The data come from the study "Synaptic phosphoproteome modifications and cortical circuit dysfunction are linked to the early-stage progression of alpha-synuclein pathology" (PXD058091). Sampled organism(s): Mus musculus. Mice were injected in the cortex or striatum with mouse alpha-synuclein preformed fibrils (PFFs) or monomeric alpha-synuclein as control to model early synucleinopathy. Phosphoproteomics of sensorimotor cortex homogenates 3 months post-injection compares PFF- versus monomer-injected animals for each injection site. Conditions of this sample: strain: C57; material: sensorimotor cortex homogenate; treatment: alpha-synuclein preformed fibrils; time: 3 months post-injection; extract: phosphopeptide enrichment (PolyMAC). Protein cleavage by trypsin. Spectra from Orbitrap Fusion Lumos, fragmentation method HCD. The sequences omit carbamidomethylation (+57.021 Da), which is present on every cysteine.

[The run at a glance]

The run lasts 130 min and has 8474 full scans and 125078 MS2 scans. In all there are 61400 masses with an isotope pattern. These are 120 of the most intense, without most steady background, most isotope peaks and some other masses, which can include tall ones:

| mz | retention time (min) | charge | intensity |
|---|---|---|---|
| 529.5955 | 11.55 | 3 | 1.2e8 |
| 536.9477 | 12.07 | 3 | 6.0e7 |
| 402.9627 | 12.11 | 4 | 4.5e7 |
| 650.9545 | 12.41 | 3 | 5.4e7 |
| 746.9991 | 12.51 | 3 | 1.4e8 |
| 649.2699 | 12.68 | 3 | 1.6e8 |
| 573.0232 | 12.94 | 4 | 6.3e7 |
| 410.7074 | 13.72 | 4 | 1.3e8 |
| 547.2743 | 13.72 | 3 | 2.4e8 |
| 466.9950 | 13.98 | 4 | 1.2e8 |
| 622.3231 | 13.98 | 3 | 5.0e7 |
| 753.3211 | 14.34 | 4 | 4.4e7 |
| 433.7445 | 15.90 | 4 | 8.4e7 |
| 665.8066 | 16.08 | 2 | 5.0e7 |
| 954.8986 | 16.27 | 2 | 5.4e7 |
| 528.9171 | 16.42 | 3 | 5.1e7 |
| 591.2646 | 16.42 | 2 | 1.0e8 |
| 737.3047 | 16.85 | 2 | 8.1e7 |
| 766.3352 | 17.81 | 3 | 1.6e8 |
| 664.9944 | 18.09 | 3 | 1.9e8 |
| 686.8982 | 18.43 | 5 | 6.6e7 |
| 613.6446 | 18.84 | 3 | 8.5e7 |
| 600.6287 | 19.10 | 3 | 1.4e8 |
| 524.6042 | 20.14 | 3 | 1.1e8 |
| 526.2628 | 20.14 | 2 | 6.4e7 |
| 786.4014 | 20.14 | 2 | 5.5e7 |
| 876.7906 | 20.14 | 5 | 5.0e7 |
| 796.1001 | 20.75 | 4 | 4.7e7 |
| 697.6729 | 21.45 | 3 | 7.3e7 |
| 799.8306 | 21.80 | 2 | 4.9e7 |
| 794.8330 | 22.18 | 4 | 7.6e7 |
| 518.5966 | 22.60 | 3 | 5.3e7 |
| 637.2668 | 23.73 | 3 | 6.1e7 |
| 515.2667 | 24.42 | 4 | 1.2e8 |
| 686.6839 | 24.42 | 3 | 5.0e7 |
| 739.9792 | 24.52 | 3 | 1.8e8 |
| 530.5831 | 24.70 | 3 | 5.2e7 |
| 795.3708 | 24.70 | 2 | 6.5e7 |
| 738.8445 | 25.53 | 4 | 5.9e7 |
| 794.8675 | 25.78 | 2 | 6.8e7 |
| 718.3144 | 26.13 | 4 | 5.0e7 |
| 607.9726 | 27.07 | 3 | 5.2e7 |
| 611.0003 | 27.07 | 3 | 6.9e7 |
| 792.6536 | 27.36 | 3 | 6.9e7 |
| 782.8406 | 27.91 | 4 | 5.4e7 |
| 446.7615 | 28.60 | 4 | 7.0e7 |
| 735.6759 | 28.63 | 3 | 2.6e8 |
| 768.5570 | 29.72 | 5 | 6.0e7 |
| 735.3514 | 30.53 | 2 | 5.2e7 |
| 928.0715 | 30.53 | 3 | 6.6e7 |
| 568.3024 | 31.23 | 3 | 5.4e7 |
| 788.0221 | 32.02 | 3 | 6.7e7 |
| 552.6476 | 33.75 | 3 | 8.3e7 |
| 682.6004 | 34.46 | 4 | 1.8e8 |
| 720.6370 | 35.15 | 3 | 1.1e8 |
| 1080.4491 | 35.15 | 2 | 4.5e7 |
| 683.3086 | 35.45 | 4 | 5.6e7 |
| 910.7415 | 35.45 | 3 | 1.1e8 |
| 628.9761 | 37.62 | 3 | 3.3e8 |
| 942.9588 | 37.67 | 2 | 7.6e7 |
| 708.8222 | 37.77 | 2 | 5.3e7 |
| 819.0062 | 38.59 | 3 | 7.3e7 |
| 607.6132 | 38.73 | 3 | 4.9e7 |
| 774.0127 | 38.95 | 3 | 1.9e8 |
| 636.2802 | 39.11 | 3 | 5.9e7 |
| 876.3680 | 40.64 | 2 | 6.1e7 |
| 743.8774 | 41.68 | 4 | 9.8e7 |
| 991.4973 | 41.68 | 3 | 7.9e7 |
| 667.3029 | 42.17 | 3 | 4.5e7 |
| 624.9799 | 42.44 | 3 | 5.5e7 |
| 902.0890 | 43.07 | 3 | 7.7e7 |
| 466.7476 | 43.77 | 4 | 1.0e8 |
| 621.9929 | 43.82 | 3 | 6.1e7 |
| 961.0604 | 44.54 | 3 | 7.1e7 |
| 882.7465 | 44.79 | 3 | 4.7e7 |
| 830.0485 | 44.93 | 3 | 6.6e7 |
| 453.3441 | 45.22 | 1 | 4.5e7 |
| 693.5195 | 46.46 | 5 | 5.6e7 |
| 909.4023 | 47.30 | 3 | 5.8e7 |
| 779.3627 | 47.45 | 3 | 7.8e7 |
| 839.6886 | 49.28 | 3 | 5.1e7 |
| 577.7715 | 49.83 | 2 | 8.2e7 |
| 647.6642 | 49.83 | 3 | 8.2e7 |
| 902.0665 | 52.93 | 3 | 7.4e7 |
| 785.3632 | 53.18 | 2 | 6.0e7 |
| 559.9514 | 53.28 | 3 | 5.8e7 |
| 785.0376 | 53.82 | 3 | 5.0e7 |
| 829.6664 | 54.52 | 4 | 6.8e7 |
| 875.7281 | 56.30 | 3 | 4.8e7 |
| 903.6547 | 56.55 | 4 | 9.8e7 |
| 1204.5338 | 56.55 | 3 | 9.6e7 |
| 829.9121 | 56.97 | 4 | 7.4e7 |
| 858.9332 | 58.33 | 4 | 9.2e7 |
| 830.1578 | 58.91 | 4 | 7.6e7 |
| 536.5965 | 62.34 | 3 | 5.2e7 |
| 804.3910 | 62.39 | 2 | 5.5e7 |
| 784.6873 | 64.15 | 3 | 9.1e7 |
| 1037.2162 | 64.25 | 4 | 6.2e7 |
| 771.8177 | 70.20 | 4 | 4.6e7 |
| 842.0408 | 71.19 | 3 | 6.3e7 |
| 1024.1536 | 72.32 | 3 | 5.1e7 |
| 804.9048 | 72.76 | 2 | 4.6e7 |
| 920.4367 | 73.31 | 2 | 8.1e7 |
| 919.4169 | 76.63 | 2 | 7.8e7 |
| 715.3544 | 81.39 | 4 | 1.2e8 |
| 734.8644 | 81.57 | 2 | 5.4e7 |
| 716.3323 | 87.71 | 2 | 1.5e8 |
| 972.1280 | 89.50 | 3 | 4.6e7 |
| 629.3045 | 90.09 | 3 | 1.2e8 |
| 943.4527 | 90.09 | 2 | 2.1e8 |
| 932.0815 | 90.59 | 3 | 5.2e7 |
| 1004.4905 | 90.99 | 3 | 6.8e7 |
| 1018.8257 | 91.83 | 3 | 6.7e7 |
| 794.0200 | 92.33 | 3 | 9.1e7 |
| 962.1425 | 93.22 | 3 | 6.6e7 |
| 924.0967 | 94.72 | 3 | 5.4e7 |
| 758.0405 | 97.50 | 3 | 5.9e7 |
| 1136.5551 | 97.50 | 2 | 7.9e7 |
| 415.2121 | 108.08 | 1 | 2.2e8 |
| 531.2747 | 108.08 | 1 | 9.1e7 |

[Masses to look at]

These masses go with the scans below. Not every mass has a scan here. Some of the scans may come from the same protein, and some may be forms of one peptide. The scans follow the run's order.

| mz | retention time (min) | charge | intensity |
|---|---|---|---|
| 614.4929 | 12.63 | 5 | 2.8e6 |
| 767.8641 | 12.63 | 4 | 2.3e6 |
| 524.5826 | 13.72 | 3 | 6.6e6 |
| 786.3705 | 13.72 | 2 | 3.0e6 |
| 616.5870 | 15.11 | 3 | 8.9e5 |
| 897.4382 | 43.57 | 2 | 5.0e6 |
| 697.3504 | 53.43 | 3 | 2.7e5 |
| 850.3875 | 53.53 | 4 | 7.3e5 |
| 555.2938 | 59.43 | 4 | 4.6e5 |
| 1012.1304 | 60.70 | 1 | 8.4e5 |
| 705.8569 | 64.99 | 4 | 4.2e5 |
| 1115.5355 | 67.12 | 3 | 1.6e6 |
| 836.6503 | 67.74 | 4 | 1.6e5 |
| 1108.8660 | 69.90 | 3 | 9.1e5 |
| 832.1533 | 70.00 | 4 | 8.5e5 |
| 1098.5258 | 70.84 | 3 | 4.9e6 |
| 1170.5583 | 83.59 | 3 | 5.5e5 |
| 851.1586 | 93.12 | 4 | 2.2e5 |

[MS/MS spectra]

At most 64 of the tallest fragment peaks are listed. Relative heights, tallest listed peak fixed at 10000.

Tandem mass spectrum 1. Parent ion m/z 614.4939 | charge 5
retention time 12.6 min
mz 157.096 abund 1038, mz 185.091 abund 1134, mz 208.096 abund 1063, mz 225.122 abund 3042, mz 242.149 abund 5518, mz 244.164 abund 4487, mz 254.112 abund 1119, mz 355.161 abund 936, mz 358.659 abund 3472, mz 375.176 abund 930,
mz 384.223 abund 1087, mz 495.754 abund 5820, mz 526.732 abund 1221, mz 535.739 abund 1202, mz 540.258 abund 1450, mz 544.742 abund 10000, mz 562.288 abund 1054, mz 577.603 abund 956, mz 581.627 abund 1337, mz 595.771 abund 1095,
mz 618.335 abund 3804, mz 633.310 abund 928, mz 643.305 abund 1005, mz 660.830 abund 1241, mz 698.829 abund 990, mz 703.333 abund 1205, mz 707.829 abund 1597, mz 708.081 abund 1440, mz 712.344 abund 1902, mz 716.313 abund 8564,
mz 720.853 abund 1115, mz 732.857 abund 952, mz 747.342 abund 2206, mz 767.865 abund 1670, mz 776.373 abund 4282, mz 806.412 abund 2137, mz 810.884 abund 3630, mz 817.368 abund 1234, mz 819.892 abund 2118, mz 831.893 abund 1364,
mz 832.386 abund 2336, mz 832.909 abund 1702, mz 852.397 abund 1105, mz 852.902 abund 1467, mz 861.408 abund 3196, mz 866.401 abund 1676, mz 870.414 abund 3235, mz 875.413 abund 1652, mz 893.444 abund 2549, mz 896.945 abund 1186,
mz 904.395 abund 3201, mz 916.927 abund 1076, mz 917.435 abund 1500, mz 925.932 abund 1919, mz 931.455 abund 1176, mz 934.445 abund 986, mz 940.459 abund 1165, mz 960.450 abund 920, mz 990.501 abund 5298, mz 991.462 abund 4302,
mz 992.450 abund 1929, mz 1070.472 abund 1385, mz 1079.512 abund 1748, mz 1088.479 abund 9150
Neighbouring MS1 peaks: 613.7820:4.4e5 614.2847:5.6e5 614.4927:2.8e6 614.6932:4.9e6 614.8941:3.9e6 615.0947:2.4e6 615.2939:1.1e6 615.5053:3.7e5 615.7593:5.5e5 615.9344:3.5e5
Top candidate: LQSGETAKEEKHPASAQSTPSSTPHAS(+79.97)PK - 0.99
Source protein: Putative monooxygenase p33MONOX (P33monox, Q9DBN4)
Annotated peaks:
157.096,y3-H3PO4++
185.091,internal PS
225.122,b2-NH3
242.149,b2
244.164,y2
358.659,y6++
384.223,y4-H3PO4
495.754,y10-H3PO4++
535.739,y10-H2O++
544.742,y10++
577.603,y17+++
618.335,y6-H3PO4
660.830,b12-H2O++
716.313,y6
732.857,y15-H3PO4++
767.865,prec++++
806.412,y8-H3PO4
817.368,y7
832.909,b16++
893.444,y9-H3PO4
896.945,b17++
904.395,y8
931.455,b18-H2O++
940.459,b18++
990.501,y10-H3PO4
1070.472,y10-H2O
1088.479,y10

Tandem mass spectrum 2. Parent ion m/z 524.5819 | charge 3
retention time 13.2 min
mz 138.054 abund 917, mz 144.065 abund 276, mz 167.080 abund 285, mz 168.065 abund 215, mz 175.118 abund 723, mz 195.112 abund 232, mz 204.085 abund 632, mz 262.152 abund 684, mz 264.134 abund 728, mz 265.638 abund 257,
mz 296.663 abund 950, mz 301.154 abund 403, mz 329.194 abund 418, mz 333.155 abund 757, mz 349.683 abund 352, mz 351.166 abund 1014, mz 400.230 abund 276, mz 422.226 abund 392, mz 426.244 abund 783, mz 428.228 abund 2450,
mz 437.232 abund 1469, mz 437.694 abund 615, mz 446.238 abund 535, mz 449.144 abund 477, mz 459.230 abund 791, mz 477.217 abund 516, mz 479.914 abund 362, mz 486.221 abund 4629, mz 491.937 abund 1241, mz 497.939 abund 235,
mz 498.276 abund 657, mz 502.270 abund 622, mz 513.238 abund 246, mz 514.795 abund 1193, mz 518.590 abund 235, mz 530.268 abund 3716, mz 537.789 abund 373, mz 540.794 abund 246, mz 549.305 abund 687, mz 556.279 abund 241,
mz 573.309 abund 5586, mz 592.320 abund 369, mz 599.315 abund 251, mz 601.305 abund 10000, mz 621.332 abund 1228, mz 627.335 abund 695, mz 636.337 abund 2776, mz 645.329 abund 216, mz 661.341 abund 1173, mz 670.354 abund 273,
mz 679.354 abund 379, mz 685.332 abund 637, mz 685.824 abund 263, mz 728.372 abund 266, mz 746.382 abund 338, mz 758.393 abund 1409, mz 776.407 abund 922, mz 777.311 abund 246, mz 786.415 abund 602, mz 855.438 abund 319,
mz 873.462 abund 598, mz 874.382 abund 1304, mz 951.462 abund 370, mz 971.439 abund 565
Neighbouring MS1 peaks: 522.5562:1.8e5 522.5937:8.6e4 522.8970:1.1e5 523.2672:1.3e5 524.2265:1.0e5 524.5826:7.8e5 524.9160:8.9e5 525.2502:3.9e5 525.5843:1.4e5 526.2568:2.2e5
Top candidate: RGSSAAAPPSS(+79.97)PPPGR - 0.95
Source protein: Serine/threonine-protein kinase 32C (Stk32c, Q8QZV4)
Annotated peaks:
175.118,y1
195.112,internal PP
262.152,y5++
265.638,b6++
296.663,y6-H3PO4++
301.154,b7++
329.194,y3
349.683,b8++
426.244,y4
437.232,y9-H3PO4++
437.694,y8++
449.144,internal PPSS(+79.97)
459.230,b5
477.217,y9-H2O++
486.221,y9++
502.270,a6
513.238,b6-NH3
530.268,b6
573.309,a7
592.320,y6-H3PO4
601.305,b7
679.354,y7-H3PO4
776.407,y8-H3PO4
873.462,y9-H3PO4
874.382,y8
951.462,b11-H3PO4
971.439,y9

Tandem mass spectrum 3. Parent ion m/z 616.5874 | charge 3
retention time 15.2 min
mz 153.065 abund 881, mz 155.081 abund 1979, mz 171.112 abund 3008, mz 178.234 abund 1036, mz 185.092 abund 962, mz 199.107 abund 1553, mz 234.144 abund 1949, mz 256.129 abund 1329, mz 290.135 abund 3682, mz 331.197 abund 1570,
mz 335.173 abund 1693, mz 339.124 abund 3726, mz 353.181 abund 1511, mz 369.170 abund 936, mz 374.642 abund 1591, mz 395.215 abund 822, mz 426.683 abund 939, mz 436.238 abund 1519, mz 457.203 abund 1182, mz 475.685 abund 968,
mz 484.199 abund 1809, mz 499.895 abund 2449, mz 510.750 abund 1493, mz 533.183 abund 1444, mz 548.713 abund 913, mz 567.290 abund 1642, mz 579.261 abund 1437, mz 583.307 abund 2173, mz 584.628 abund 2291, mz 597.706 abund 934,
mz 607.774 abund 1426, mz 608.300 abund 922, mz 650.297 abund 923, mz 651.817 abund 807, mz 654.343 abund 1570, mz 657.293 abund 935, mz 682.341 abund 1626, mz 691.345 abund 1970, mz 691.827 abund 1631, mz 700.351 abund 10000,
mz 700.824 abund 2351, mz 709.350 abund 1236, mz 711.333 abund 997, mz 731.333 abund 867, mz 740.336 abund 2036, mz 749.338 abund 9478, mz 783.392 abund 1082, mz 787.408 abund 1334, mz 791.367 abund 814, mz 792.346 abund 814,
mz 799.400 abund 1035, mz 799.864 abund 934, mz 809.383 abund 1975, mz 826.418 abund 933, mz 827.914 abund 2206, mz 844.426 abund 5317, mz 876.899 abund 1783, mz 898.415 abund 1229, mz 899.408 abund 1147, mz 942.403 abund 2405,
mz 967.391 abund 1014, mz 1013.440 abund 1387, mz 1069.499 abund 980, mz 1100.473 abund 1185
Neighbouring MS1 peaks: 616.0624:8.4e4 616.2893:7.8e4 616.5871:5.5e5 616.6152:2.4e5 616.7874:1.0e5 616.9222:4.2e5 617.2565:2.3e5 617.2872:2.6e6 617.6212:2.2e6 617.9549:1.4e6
Top candidate: RTHS(+79.97)DASDDEAFTTSK - 0.95
Source protein: Rho GTPase-activating protein 5 (Arhgap5, P97393)
Annotated peaks:
234.144,y2
290.135,b5-H3PO4++
339.124,b5++
369.170,b7-H3PO4++
374.642,b6++
395.215,b3
426.683,b8-H3PO4++
436.238,y4
484.199,b9-H3PO4++
533.183,b9++
548.713,b10-H3PO4++
579.261,b5-H3PO4
583.307,y5
597.706,b10++
650.297,b6-H3PO4
654.343,y6
783.392,y7
898.415,y8
967.391,b9-H3PO4
1013.440,y9
1100.473,y10

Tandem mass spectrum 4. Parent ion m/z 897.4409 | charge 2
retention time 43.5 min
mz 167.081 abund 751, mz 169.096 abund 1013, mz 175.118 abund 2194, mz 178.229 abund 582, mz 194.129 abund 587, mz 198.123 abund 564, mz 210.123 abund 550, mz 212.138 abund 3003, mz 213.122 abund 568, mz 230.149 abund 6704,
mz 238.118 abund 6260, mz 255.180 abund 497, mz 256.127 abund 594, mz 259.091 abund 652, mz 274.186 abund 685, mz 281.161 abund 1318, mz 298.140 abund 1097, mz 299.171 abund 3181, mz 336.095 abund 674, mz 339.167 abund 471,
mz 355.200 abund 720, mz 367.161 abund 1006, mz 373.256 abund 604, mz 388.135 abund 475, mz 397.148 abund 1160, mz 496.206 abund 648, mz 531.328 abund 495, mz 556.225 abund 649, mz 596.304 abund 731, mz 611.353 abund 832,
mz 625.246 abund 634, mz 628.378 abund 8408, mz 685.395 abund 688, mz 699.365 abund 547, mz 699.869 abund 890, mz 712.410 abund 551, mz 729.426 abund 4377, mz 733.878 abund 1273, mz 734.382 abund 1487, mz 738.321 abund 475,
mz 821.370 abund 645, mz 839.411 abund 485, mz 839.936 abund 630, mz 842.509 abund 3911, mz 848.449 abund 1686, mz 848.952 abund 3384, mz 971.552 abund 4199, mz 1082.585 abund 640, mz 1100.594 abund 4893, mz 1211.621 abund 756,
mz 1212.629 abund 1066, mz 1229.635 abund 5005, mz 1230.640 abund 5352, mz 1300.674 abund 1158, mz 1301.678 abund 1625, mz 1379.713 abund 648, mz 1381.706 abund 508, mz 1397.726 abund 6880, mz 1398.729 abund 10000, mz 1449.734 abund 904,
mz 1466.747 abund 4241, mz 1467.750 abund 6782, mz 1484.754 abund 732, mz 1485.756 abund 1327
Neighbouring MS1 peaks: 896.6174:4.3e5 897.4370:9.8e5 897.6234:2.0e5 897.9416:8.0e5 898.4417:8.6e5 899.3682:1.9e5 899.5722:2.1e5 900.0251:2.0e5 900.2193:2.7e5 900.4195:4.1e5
Top candidate: TKS(+79.97)PAEEELTPSAVVR - 0.99
Source protein: Pleckstrin homology domain-containing family A member 6 (Plekha6, Q7TQG1)
Annotated peaks:
169.096,internal PA
175.118,y1
212.138,b2-H2O
213.122,b2-NH3
230.149,b2
238.118,internal PSA-H2O
256.127,internal PSA
259.091,internal EE
274.186,y2
298.140,internal PAE
299.171,b3-H3PO4
336.095,internal S(+79.97)PA
355.200,internal PSAV
373.256,y3
388.135,internal EEE
397.148,b3
531.328,y5
556.225,internal PAEEE
596.304,b6-H3PO4
611.353,y6-NH3
628.378,y6
699.365,y13++
699.869,y13++ isotope
729.426,y7
733.878,y14-H3PO4++
734.382,y14-H3PO4++ isotope
842.509,y8
848.449,prec-H3PO4++
848.952,prec-H3PO4++ isotope
971.552,y9
1082.585,y10-H2O
1100.594,y10
1211.621,y11-H2O
1212.629,y11-H2O isotope
1229.635,y11
1230.640,y11 isotope
1300.674,y12
1301.678,y12 isotope
1379.713,y13-H2O
1397.726,y13
1398.729,y13 isotope
1466.747,y14-H3PO4
1467.750,y14-H3PO4 isotope

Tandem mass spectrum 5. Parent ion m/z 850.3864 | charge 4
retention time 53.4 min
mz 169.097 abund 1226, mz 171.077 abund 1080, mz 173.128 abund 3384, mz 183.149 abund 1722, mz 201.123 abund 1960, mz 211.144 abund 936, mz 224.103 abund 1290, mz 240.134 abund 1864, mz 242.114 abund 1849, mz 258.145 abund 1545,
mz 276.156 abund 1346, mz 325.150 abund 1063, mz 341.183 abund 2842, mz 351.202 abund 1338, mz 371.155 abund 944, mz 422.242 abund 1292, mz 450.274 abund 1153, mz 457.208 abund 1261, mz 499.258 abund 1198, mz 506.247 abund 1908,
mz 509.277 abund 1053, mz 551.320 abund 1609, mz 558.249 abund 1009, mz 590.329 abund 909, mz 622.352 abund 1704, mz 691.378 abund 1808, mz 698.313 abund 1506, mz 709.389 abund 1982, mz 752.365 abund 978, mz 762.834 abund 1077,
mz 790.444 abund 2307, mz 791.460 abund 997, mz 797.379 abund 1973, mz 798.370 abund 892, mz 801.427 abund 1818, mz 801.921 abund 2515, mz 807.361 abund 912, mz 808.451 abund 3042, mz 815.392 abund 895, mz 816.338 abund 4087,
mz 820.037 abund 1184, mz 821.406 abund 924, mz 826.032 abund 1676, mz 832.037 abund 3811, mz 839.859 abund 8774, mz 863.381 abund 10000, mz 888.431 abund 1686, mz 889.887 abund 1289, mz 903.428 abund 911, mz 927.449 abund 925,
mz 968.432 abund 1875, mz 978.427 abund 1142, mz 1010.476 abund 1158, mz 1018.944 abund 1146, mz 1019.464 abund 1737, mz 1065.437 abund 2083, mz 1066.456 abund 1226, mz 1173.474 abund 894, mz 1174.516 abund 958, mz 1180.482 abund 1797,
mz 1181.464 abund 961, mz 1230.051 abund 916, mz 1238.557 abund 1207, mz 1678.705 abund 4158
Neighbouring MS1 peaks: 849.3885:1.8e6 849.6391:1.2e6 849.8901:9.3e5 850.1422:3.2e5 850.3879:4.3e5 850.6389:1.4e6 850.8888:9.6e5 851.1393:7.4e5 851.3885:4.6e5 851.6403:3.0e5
Top candidate: TVGT(+79.97)PIASVPGSTNTGTVPGSEKDSDPMETEEK - 0.65; or T(+79.97)VGTPIASVPGSTNTGTVPGSEKDSDPMETEEK - 0.30
Source protein: 26S proteasome non-ATPase regulatory subunit 1 (Psmd1, Q3TXS7)
Annotated peaks, assuming the first:
173.128,a2
183.149,internal PI-CO
201.123,b2
211.144,internal PI
224.103,internal PGS-H2O
240.134,b3-H2O
242.114,internal PGS
258.145,b3
276.156,y2
341.183,b4-H3PO4
371.155,internal PGSE
506.247,y4
551.320,b6-H3PO4
558.249,internal PGSTNT
622.352,b7-H3PO4
709.389,b8-H3PO4
762.834,y13++
807.361,b8
808.451,b9-H3PO4
839.859,y15++
863.381,y7
888.431,b9-H2O
968.432,y18++
978.427,y8
1018.944,y19++
1065.437,y9
1180.482,y10
1238.557,y24-NH3++
1678.705,y15

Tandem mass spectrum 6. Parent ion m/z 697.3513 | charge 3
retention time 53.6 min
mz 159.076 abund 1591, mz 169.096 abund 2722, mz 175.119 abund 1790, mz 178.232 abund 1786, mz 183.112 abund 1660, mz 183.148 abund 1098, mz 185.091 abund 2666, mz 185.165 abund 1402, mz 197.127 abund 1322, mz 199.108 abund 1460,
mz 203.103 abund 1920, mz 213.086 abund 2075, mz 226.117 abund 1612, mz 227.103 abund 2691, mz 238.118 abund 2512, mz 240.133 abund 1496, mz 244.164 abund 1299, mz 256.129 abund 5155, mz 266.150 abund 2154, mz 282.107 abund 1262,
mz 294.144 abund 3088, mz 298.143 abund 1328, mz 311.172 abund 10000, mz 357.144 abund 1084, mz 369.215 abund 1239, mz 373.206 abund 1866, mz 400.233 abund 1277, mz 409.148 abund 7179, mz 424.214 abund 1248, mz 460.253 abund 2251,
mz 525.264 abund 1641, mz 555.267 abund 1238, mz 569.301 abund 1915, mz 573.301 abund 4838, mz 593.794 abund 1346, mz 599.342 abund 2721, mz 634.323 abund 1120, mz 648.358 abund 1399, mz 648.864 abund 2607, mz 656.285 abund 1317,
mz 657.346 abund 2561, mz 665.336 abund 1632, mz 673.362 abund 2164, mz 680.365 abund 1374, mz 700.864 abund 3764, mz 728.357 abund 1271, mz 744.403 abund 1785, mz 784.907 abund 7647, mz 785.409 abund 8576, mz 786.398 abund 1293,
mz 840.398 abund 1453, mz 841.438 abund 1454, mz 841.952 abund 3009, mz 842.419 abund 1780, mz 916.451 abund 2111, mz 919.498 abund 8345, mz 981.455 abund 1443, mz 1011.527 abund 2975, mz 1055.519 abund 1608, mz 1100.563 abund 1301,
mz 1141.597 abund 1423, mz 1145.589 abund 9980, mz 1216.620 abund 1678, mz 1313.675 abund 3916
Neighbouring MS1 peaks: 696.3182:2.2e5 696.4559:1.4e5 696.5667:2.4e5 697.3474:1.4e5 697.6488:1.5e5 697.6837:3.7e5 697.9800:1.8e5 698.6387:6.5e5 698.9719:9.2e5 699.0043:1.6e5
Top candidate: S(+79.97)LQLPASPAPEPSTRPAYK - 0.99
Source protein: Pleckstrin homology domain-containing family A member 6 (Plekha6, Q7TQG1)
Annotated peaks:
159.076,internal AS
169.096,internal PA
183.112,b2-H3PO4
185.091,internal SP
199.108,internal PE-CO
227.103,internal PE
238.118,internal PAS-H2O
256.129,internal PAS
266.150,internal PAP
311.172,b3-H3PO4
369.215,internal LPAS
409.148,b3
460.253,y8++
573.301,y10++
657.346,y12++
700.864,y13++
784.907,y15++
785.409,y15++ isotope
841.952,b17-H3PO4++
919.498,y8
1145.589,y10
1216.620,y11
1313.675,y12

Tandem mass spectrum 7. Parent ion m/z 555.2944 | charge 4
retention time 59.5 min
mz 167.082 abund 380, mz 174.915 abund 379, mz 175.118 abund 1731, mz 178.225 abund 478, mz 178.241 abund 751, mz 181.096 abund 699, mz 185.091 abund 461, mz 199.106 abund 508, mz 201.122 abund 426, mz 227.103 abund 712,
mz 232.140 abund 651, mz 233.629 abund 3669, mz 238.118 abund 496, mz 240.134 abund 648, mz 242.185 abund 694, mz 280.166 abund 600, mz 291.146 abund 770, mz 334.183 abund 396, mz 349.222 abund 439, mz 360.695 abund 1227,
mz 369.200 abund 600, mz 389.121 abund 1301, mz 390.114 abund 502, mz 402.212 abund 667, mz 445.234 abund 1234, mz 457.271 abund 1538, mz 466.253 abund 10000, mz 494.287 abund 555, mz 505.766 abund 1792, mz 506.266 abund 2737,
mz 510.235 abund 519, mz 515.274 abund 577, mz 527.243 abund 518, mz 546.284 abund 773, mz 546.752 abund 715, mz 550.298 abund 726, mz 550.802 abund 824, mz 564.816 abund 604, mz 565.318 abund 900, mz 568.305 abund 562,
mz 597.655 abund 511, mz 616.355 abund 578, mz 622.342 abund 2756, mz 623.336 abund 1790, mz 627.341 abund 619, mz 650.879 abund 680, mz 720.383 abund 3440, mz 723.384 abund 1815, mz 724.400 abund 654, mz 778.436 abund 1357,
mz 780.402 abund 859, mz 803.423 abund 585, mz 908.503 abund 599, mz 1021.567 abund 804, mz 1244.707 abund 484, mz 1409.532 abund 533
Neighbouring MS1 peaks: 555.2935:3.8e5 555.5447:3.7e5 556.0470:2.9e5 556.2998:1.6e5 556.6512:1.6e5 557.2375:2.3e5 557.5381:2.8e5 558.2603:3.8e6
Top candidate: IKAPVHFVEPLS(+79.97)PTGVPGHR - 0.98
Source protein: Calmodulin-regulated spectrin-associated protein 1 (Camsap1, A2AHC3)
Annotated peaks:
175.118,y1
181.096,internal PT-H2O
199.106,internal PT
227.103,internal EP
233.629,y4++
242.185,b2
369.200,y3
402.212,y8-NH3++
445.234,y9-H3PO4++
466.253,y4
550.298,y11-H3PO4++
550.802,prec-H2O++++
565.318,y5
616.355,b11++
622.342,y6
650.879,b12-H3PO4++
723.384,y7
778.436,b15-H3PO4++
803.423,y8-NH3
1021.567,b9

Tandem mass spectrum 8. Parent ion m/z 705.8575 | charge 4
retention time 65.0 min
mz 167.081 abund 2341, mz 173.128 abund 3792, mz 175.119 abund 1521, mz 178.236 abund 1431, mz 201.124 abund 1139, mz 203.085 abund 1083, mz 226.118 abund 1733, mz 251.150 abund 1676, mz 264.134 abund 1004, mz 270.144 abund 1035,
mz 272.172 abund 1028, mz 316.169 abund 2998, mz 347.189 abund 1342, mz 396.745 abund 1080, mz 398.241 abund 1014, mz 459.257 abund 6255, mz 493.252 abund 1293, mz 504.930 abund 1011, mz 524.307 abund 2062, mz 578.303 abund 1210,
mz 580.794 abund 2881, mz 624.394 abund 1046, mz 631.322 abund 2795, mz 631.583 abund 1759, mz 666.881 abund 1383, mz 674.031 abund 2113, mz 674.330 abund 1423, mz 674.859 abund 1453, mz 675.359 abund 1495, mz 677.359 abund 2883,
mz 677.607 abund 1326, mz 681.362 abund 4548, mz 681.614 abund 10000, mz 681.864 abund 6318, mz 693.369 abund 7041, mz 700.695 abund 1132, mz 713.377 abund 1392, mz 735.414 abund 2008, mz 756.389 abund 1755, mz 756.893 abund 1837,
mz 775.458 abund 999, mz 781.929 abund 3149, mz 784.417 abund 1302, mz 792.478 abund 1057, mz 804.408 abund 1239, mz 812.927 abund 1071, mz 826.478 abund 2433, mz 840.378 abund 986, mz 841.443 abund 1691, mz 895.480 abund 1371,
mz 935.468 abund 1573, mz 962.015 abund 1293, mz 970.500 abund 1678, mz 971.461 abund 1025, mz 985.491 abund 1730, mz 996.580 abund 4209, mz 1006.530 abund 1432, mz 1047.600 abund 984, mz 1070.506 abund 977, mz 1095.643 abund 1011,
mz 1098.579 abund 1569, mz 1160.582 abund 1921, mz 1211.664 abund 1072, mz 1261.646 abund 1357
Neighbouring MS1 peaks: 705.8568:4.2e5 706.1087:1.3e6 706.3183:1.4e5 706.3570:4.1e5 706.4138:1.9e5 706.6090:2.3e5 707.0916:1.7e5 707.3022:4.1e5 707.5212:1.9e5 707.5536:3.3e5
Top candidate: SIS(+79.97)KDSLASNIIHLTPQNQPHPSAGK - 0.60; or SISKDS(+79.97)LASNIIHLTPQNQPHPSAGK - 0.20; or S(+79.97)ISKDSLASNIIHLTPQNQPHPSAGK - 0.15
Source protein: Calmodulin-regulated spectrin-associated protein 1 (Camsap1, A2AHC3)
Annotated peaks, assuming the first:
173.128,a2
201.124,b2
226.118,internal PQ
251.150,internal IH
270.144,b3-H3PO4
347.189,y7++
398.241,b4-H3PO4
459.257,y5
493.252,b10-H3PO4++
578.303,y6-H2O
580.794,y11++
631.322,y12++
674.859,b13-H3PO4++
675.359,y7-H2O
681.362,prec-H3PO4++++
681.614,prec-H3PO4++++ isotope
681.864,prec-H3PO4++++ 2nd isotope
693.369,y7
713.377,b7-H3PO4
756.389,y14++
756.893,y14++ isotope
781.929,b15-H3PO4++
784.417,b8-H3PO4
804.408,y8-NH3
812.927,y15++
935.468,y9
985.491,b10-H3PO4
1098.579,b11-H3PO4
1160.582,y11
1211.664,b12-H3PO4

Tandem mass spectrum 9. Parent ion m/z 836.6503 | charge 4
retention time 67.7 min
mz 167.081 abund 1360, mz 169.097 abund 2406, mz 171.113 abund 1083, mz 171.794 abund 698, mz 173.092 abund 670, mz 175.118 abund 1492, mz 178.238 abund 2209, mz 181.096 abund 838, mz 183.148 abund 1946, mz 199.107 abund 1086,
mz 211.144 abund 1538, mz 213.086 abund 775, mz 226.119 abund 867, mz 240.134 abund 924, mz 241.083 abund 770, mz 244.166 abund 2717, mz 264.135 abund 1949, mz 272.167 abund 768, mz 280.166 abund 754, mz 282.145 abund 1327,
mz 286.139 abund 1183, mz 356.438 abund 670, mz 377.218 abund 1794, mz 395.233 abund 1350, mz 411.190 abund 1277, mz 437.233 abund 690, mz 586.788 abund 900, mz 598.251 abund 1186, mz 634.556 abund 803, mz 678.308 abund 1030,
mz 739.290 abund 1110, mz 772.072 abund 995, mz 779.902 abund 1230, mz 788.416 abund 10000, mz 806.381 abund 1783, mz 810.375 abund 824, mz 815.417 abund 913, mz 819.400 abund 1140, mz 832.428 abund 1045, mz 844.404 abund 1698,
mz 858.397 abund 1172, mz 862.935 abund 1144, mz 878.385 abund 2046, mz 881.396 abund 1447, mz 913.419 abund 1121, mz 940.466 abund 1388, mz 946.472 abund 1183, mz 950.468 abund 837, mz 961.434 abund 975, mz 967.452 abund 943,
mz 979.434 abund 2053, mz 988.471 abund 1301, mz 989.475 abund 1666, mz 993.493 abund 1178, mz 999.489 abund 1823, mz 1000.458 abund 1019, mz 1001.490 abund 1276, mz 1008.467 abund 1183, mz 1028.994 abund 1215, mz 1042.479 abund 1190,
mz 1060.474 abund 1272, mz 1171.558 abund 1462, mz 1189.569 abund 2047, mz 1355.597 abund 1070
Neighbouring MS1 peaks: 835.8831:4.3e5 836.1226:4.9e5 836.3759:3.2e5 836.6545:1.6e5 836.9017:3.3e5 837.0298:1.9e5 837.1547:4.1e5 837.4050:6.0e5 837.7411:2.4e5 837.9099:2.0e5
Top candidate: TPASSSETARPSNS(+79.97)PPLPPSLPLTGTAEEESR - 0.65; or TPASSSETARPS(+79.97)NSPPLPPSLPLTGTAEEESR - 0.10; or none of these - 0.25
Source protein: Echinoderm microtubule-associated protein-like 4 (Eml4, Q3UMY5), if the peptide is right
Annotated peaks, assuming the first:
171.113,a2
175.118,y1
181.096,b2-H2O
199.107,b2
264.135,internal PPS-H2O
282.145,internal PPS
411.190,y7++
586.788,b12++
678.308,b14-H3PO4++
878.385,y8
961.434,y9-H2O
967.452,y27+++
979.434,y9
988.471,b10
1171.558,y11-H2O
1189.569,y11
1355.597,b14-H3PO4

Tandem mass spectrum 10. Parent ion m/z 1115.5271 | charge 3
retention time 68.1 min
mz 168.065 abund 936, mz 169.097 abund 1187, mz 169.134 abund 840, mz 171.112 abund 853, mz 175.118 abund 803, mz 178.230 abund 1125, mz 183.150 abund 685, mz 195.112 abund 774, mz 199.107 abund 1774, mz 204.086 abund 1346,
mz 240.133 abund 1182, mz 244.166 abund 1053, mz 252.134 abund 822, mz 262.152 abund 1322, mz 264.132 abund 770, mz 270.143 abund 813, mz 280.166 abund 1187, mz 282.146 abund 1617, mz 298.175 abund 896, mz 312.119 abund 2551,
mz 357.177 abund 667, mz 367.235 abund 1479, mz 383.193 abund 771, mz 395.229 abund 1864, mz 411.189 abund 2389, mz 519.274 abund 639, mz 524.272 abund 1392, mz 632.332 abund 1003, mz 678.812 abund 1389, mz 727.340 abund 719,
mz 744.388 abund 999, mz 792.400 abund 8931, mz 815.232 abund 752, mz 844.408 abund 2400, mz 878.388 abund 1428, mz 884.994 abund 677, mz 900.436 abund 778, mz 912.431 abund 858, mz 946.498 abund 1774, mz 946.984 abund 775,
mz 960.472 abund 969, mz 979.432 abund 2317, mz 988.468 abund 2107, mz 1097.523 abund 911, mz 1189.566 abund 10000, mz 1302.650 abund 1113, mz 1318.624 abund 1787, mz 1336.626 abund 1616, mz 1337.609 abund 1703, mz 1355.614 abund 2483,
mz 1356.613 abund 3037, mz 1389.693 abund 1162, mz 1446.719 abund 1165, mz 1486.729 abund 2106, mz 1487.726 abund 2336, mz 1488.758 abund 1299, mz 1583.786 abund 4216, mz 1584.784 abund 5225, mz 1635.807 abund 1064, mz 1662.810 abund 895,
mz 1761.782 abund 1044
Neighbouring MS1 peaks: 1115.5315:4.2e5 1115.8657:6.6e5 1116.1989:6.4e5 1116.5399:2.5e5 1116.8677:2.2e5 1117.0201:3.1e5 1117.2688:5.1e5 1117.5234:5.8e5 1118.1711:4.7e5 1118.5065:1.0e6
Top candidate: TPASSSETARPSNS(+79.97)PPLPPSLPLTGTAEEESR picked at isotope +1 - 0.75; or TPASSSETARPS(+79.97)NSPPLPPSLPLTGTAEEESR picked at isotope +1 - 0.15
Source protein: Echinoderm microtubule-associated protein-like 4 (Eml4, Q3UMY5)
Annotated peaks, assuming the first:
169.097,internal PA
171.112,a2
175.118,y1
195.112,internal PP
199.107,b2
252.134,b3-H2O
262.152,y2
264.132,internal PPS-H2O
270.143,b3
280.166,internal PSL-H2O
282.146,internal PPS
298.175,internal PSL
357.177,b4
395.229,internal LPPS
411.189,y7++
792.400,y15++
878.388,y8
960.472,a10
979.432,y9
988.468,b10
1189.566,y11
1302.650,y12
1355.614,b14-H3PO4
1356.613,b14-H3PO4 isotope
1389.693,y13
1486.729,y14
1487.726,y14 isotope
1583.786,y15
1584.784,y15 isotope
1662.810,b17-H3PO4

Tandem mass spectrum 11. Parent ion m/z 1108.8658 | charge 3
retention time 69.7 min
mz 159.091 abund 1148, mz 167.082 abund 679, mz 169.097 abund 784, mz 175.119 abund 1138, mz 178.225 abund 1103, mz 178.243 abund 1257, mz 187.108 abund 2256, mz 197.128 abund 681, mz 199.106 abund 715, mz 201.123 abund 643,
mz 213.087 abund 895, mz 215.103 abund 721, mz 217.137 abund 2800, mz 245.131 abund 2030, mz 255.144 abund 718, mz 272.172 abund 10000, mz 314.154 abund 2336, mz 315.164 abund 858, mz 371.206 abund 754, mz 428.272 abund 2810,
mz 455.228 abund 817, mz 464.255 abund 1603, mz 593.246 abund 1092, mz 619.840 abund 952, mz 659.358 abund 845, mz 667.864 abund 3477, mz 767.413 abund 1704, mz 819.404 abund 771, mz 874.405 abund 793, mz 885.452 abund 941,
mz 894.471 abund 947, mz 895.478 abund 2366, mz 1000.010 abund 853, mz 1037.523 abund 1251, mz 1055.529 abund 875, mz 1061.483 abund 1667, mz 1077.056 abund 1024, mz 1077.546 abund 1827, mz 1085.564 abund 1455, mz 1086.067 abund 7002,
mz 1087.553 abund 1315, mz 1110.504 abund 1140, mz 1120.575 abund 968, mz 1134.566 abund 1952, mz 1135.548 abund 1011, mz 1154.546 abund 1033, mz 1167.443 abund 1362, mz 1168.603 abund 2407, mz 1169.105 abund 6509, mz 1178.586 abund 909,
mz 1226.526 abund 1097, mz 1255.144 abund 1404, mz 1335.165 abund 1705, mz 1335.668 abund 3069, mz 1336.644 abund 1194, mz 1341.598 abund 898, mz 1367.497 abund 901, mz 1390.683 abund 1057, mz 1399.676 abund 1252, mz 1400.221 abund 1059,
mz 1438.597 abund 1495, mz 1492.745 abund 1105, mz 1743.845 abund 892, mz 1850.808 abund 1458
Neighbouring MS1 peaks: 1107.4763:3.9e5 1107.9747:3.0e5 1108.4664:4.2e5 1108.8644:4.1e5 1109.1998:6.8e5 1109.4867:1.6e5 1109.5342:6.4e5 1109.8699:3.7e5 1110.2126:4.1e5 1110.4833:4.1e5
Top candidate: MLSVQCATPS(+79.97)PPTSPASPTPPVNPLSSDRPR - 0.80; or none of these - 0.20
Source protein: Pleckstrin homology domain-containing family A member 6 (Plekha6, Q7TQG1), if the peptide is right
Annotated peaks:
175.119,y1
217.137,a2
245.131,b2
255.144,y2-NH3
272.172,y2
314.154,b3-H2O
315.164,internal SVQ
428.272,y3
464.255,y8++
667.864,y12++
894.471,y17++
1077.056,y21-NH3++
1085.564,y21++
1168.603,y23-H3PO4++
1169.105,y23-H3PO4++ isotope

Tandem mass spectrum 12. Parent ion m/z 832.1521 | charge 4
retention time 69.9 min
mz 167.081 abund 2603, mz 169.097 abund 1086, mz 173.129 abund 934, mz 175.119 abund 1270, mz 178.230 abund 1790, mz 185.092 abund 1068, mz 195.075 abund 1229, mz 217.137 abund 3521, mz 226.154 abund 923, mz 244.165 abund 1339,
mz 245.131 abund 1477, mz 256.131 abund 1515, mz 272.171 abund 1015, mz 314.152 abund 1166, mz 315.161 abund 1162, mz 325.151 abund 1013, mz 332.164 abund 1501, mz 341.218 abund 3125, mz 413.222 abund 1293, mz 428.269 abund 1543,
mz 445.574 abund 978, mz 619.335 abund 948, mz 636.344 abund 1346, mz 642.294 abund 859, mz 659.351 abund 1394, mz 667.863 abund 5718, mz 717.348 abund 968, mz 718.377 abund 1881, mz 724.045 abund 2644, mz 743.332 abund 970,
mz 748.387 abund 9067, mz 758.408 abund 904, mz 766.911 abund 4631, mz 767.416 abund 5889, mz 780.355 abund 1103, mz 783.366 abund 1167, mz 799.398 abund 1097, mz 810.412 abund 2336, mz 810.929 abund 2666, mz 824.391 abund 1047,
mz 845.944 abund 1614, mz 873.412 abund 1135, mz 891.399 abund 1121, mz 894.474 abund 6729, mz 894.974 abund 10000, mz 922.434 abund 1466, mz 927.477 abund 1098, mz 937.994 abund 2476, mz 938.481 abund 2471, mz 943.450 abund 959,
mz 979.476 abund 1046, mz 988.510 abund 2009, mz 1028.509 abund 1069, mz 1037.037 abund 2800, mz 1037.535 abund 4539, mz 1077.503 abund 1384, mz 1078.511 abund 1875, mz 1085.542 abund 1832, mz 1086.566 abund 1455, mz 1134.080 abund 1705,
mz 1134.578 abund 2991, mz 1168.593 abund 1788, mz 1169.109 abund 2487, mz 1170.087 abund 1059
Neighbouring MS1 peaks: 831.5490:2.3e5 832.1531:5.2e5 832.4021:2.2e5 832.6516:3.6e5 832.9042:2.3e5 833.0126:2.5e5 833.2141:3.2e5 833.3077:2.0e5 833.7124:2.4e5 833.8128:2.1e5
Top candidate: MLSVQCATPS(+79.97)PPTSPASPTPPVNPLSSDRPR picked at isotope +1 - 0.95
Source protein: Pleckstrin homology domain-containing family A member 6 (Plekha6, Q7TQG1)
Annotated peaks:
167.081,internal SP-H2O
169.097,internal PA
175.119,y1
185.092,internal SP
217.137,a2
245.131,b2
272.171,y2
314.152,b3-H2O
332.164,b3
413.222,y11+++
428.269,y3
445.574,y12+++
619.335,y11++
659.351,y19+++
667.863,y12++
718.377,y13++
724.045,y21+++
758.408,y14-NH3++
766.911,y14++
767.416,y14++ isotope
810.412,y15++
845.944,y16++
891.399,b8
894.474,y17++
894.974,y17++ isotope
937.994,y18++
988.510,y19++
1028.509,y20-NH3++
1037.037,y20++
1037.535,y20++ isotope
1168.593,y23-H3PO4++

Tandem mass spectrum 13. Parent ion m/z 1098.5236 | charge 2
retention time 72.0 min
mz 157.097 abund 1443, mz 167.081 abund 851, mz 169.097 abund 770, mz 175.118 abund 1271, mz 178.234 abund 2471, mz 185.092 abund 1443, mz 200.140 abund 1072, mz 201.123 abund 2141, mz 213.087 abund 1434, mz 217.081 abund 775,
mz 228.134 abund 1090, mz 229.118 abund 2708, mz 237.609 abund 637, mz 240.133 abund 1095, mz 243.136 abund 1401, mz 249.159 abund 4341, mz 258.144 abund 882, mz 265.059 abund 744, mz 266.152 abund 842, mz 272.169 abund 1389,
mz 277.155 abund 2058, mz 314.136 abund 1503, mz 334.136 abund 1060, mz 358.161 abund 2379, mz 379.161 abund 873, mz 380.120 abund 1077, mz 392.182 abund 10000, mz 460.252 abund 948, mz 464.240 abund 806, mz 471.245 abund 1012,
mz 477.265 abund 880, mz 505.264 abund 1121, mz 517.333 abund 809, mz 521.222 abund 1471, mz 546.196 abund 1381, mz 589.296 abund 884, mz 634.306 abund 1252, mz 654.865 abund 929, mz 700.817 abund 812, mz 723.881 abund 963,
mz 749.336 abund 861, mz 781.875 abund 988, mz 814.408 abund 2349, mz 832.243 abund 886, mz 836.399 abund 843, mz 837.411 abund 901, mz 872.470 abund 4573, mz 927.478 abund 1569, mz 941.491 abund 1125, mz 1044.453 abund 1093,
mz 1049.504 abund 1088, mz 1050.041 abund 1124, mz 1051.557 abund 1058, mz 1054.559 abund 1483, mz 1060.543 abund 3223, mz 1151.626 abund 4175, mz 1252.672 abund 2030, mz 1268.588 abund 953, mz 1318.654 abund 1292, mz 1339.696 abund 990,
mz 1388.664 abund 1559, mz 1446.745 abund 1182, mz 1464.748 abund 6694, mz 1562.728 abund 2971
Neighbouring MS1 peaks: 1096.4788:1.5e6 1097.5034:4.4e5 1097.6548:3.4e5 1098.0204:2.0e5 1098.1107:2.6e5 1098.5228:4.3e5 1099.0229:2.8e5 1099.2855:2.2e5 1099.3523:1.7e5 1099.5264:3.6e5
Top candidate: YIDLEPDTPLS(+79.97)PEELKEK - 0.99
Source protein: Pleckstrin homology domain-containing family A member 6 (Plekha6, Q7TQG1)
Annotated peaks:
185.092,internal PD-CO
201.123,internal ID-CO
213.087,internal PD
217.081,internal DT
229.118,internal ID
243.136,internal LE
249.159,a2
258.144,y2-H2O
265.059,internal S(+79.97)P
277.155,b2
314.136,internal PDT
358.161,internal DLE
392.182,b3
471.245,internal IDLE
505.264,b4
517.333,y4
634.306,b5
781.875,y13++
872.470,y7
941.491,y8-H3PO4
1151.626,y10-H3PO4
1252.672,y11-H3PO4
1464.748,y13-H3PO4
1562.728,y13

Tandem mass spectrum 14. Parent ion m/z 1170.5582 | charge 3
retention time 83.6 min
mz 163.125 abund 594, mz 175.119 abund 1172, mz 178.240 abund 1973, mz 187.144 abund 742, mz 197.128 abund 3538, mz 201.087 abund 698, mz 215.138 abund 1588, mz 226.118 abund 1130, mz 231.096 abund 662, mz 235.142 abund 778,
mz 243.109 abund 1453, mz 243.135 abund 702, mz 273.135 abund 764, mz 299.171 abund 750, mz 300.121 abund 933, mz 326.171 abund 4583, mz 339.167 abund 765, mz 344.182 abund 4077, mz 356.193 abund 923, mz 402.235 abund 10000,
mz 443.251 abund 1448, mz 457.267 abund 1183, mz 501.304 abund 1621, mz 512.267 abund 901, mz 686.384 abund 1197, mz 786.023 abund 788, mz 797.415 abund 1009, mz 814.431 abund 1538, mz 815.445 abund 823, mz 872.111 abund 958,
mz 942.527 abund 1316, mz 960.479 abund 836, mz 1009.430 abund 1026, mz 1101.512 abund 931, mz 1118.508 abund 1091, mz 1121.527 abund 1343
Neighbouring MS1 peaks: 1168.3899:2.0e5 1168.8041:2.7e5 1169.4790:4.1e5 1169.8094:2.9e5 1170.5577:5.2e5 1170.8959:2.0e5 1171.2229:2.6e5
Top candidate: ITEIVNQLNALS(+79.97)SLDEDQDDCIKQANVPSAK picked at isotope +1 - 0.40; or ITEIVNQLNALSS(+79.97)LDEDQDDCIKQANVPSAK picked at isotope +1 - 0.40; or ITEIVN(+0.98)QLNALS(+79.97)SLDEDQDDCIKQANVPSAK - 0.05; or ITEIVNQLN(+0.98)ALS(+79.97)SLDEDQDDCIKQANVPSAK - 0.05
Source protein: EH domain-binding protein 1 (Ehbp1, Q69ZW3)
Annotated peaks, assuming the first:
187.144,a2
197.128,b2-H2O
215.138,b2
231.096,internal TE
243.109,internal NQ
243.135,internal EI
299.171,y6-H2O++
326.171,b3-H2O
344.182,b3
356.193,internal NQL
402.235,y4
443.251,internal TEIV
457.267,b4
501.304,y5
686.384,y7
797.415,y8-NH3
1101.512,y20-H3PO4++

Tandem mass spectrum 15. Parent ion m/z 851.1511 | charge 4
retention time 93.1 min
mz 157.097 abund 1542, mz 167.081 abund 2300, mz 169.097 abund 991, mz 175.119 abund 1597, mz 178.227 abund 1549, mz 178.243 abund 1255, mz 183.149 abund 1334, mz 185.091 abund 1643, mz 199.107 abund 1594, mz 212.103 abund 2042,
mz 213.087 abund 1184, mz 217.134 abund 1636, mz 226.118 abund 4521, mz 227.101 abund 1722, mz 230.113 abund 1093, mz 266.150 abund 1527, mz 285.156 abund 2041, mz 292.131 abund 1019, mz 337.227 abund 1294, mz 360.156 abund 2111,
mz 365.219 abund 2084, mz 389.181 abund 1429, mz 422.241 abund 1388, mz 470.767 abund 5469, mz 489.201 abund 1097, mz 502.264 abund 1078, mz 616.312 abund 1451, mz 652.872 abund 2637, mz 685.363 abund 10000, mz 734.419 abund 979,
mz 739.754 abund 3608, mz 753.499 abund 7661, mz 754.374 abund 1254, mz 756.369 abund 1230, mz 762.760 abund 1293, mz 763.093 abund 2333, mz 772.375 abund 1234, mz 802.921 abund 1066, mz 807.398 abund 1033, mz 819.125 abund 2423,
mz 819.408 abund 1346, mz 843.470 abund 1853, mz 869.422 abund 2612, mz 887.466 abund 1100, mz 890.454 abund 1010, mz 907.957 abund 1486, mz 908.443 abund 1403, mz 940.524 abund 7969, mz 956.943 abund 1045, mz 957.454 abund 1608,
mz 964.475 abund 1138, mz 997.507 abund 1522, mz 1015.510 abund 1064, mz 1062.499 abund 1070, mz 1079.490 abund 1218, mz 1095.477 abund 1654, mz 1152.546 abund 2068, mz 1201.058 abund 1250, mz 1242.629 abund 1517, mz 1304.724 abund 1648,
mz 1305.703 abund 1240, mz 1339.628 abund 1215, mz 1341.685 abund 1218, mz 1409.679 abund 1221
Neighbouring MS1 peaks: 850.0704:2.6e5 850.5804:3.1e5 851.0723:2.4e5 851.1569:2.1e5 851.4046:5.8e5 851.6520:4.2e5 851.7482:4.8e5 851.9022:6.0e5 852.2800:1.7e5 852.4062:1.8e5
Top candidate: GVQTPQYLNPFDEPETFVMIKDS(+79.97)PPQSTR - 0.90
Source protein: EH domain-binding protein 1 (Ehbp1, Q69ZW3)
Annotated peaks:
157.097,b2
175.119,y1
285.156,b3
360.156,internal PFD
389.181,internal PQY
489.201,internal PFDE
502.264,internal PQYL
616.312,internal PQYLN
685.363,y6
754.374,y7-H3PO4
756.369,b7-H2O
869.422,y8-H3PO4
887.466,b8
907.957,y16-H3PO4++
956.943,y16++
997.507,y9-H3PO4
1095.477,y9
1201.058,y20++
1339.628,y11

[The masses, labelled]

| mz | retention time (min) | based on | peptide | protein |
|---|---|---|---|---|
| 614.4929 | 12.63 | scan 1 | LQSGETAKEEKHPASAQSTPSSTPHAS(+79.97)PK | P33monox |
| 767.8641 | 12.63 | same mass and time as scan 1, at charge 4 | LQSGETAKEEKHPASAQSTPSSTPHAS(+79.97)PK | P33monox |
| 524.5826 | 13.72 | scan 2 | RGSSAAAPPSS(+79.97)PPPGR | Stk32c |
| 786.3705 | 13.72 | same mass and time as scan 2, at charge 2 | RGSSAAAPPSS(+79.97)PPPGR | Stk32c |
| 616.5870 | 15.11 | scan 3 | RTHS(+79.97)DASDDEAFTTSK | Arhgap5 |
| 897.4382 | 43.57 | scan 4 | TKS(+79.97)PAEEELTPSAVVR | Plekha6 |
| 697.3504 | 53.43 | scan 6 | S(+79.97)LQLPASPAPEPSTRPAYK | Plekha6 |
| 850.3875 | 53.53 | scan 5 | TVGT(+79.97)PIASVPGSTNTGTVPGSEKDSDPMETEEK (site uncertain) | Psmd1 |
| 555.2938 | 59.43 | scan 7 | IKAPVHFVEPLS(+79.97)PTGVPGHR | Camsap1 |
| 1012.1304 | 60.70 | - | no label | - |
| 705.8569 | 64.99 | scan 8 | SIS(+79.97)KDSLASNIIHLTPQNQPHPSAGK (site uncertain) | Camsap1 |
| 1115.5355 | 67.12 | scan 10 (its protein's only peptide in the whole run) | TPASSSETARPSNS(+79.97)PPLPPSLPLTGTAEEESR picked at isotope +1 (site uncertain) | Eml4 (rests on one peptide) |
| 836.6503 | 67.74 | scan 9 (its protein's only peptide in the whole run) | TPASSSETARPSNS(+79.97)PPLPPSLPLTGTAEEESR (uncertain) | Eml4, if the peptide is right (rests on one peptide) |
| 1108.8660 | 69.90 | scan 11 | MLSVQCATPS(+79.97)PPTSPASPTPPVNPLSSDRPR (uncertain) | Plekha6, if the peptide is right |
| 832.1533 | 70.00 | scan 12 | MLSVQCATPS(+79.97)PPTSPASPTPPVNPLSSDRPR picked at isotope +1 | Plekha6 |
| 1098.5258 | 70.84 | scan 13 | YIDLEPDTPLS(+79.97)PEELKEK | Plekha6 |
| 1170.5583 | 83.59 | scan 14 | ITEIVNQLNALS(+79.97)SLDEDQDDCIKQANVPSAK picked at isotope +1 (modification uncertain) | Ehbp1 |
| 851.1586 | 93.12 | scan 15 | GVQTPQYLNPFDEPETFVMIKDS(+79.97)PPQSTR | Ehbp1 |

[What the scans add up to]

- Scans 4, 6, 12 and 13: 4 peptides of Pleckstrin homology domain-containing family A member 6 (Plekha6, Q7TQG1). These scans cover residues 899-914, 967-985, 1055-1072 and 1133-1163 of its 1173 residues. Scan 11 may belong here too.
- Scans 7 and 8: 2 peptides of Calmodulin-regulated spectrin-associated protein 1 (Camsap1, A2AHC3). These scans cover residues 497-522 and 1058-1077 of its 1581 residues.
- Scans 14 and 15: 2 peptides of EH domain-binding protein 1 (Ehbp1, Q69ZW3). These scans cover residues 210-240 and 313-341 of its 1231 residues.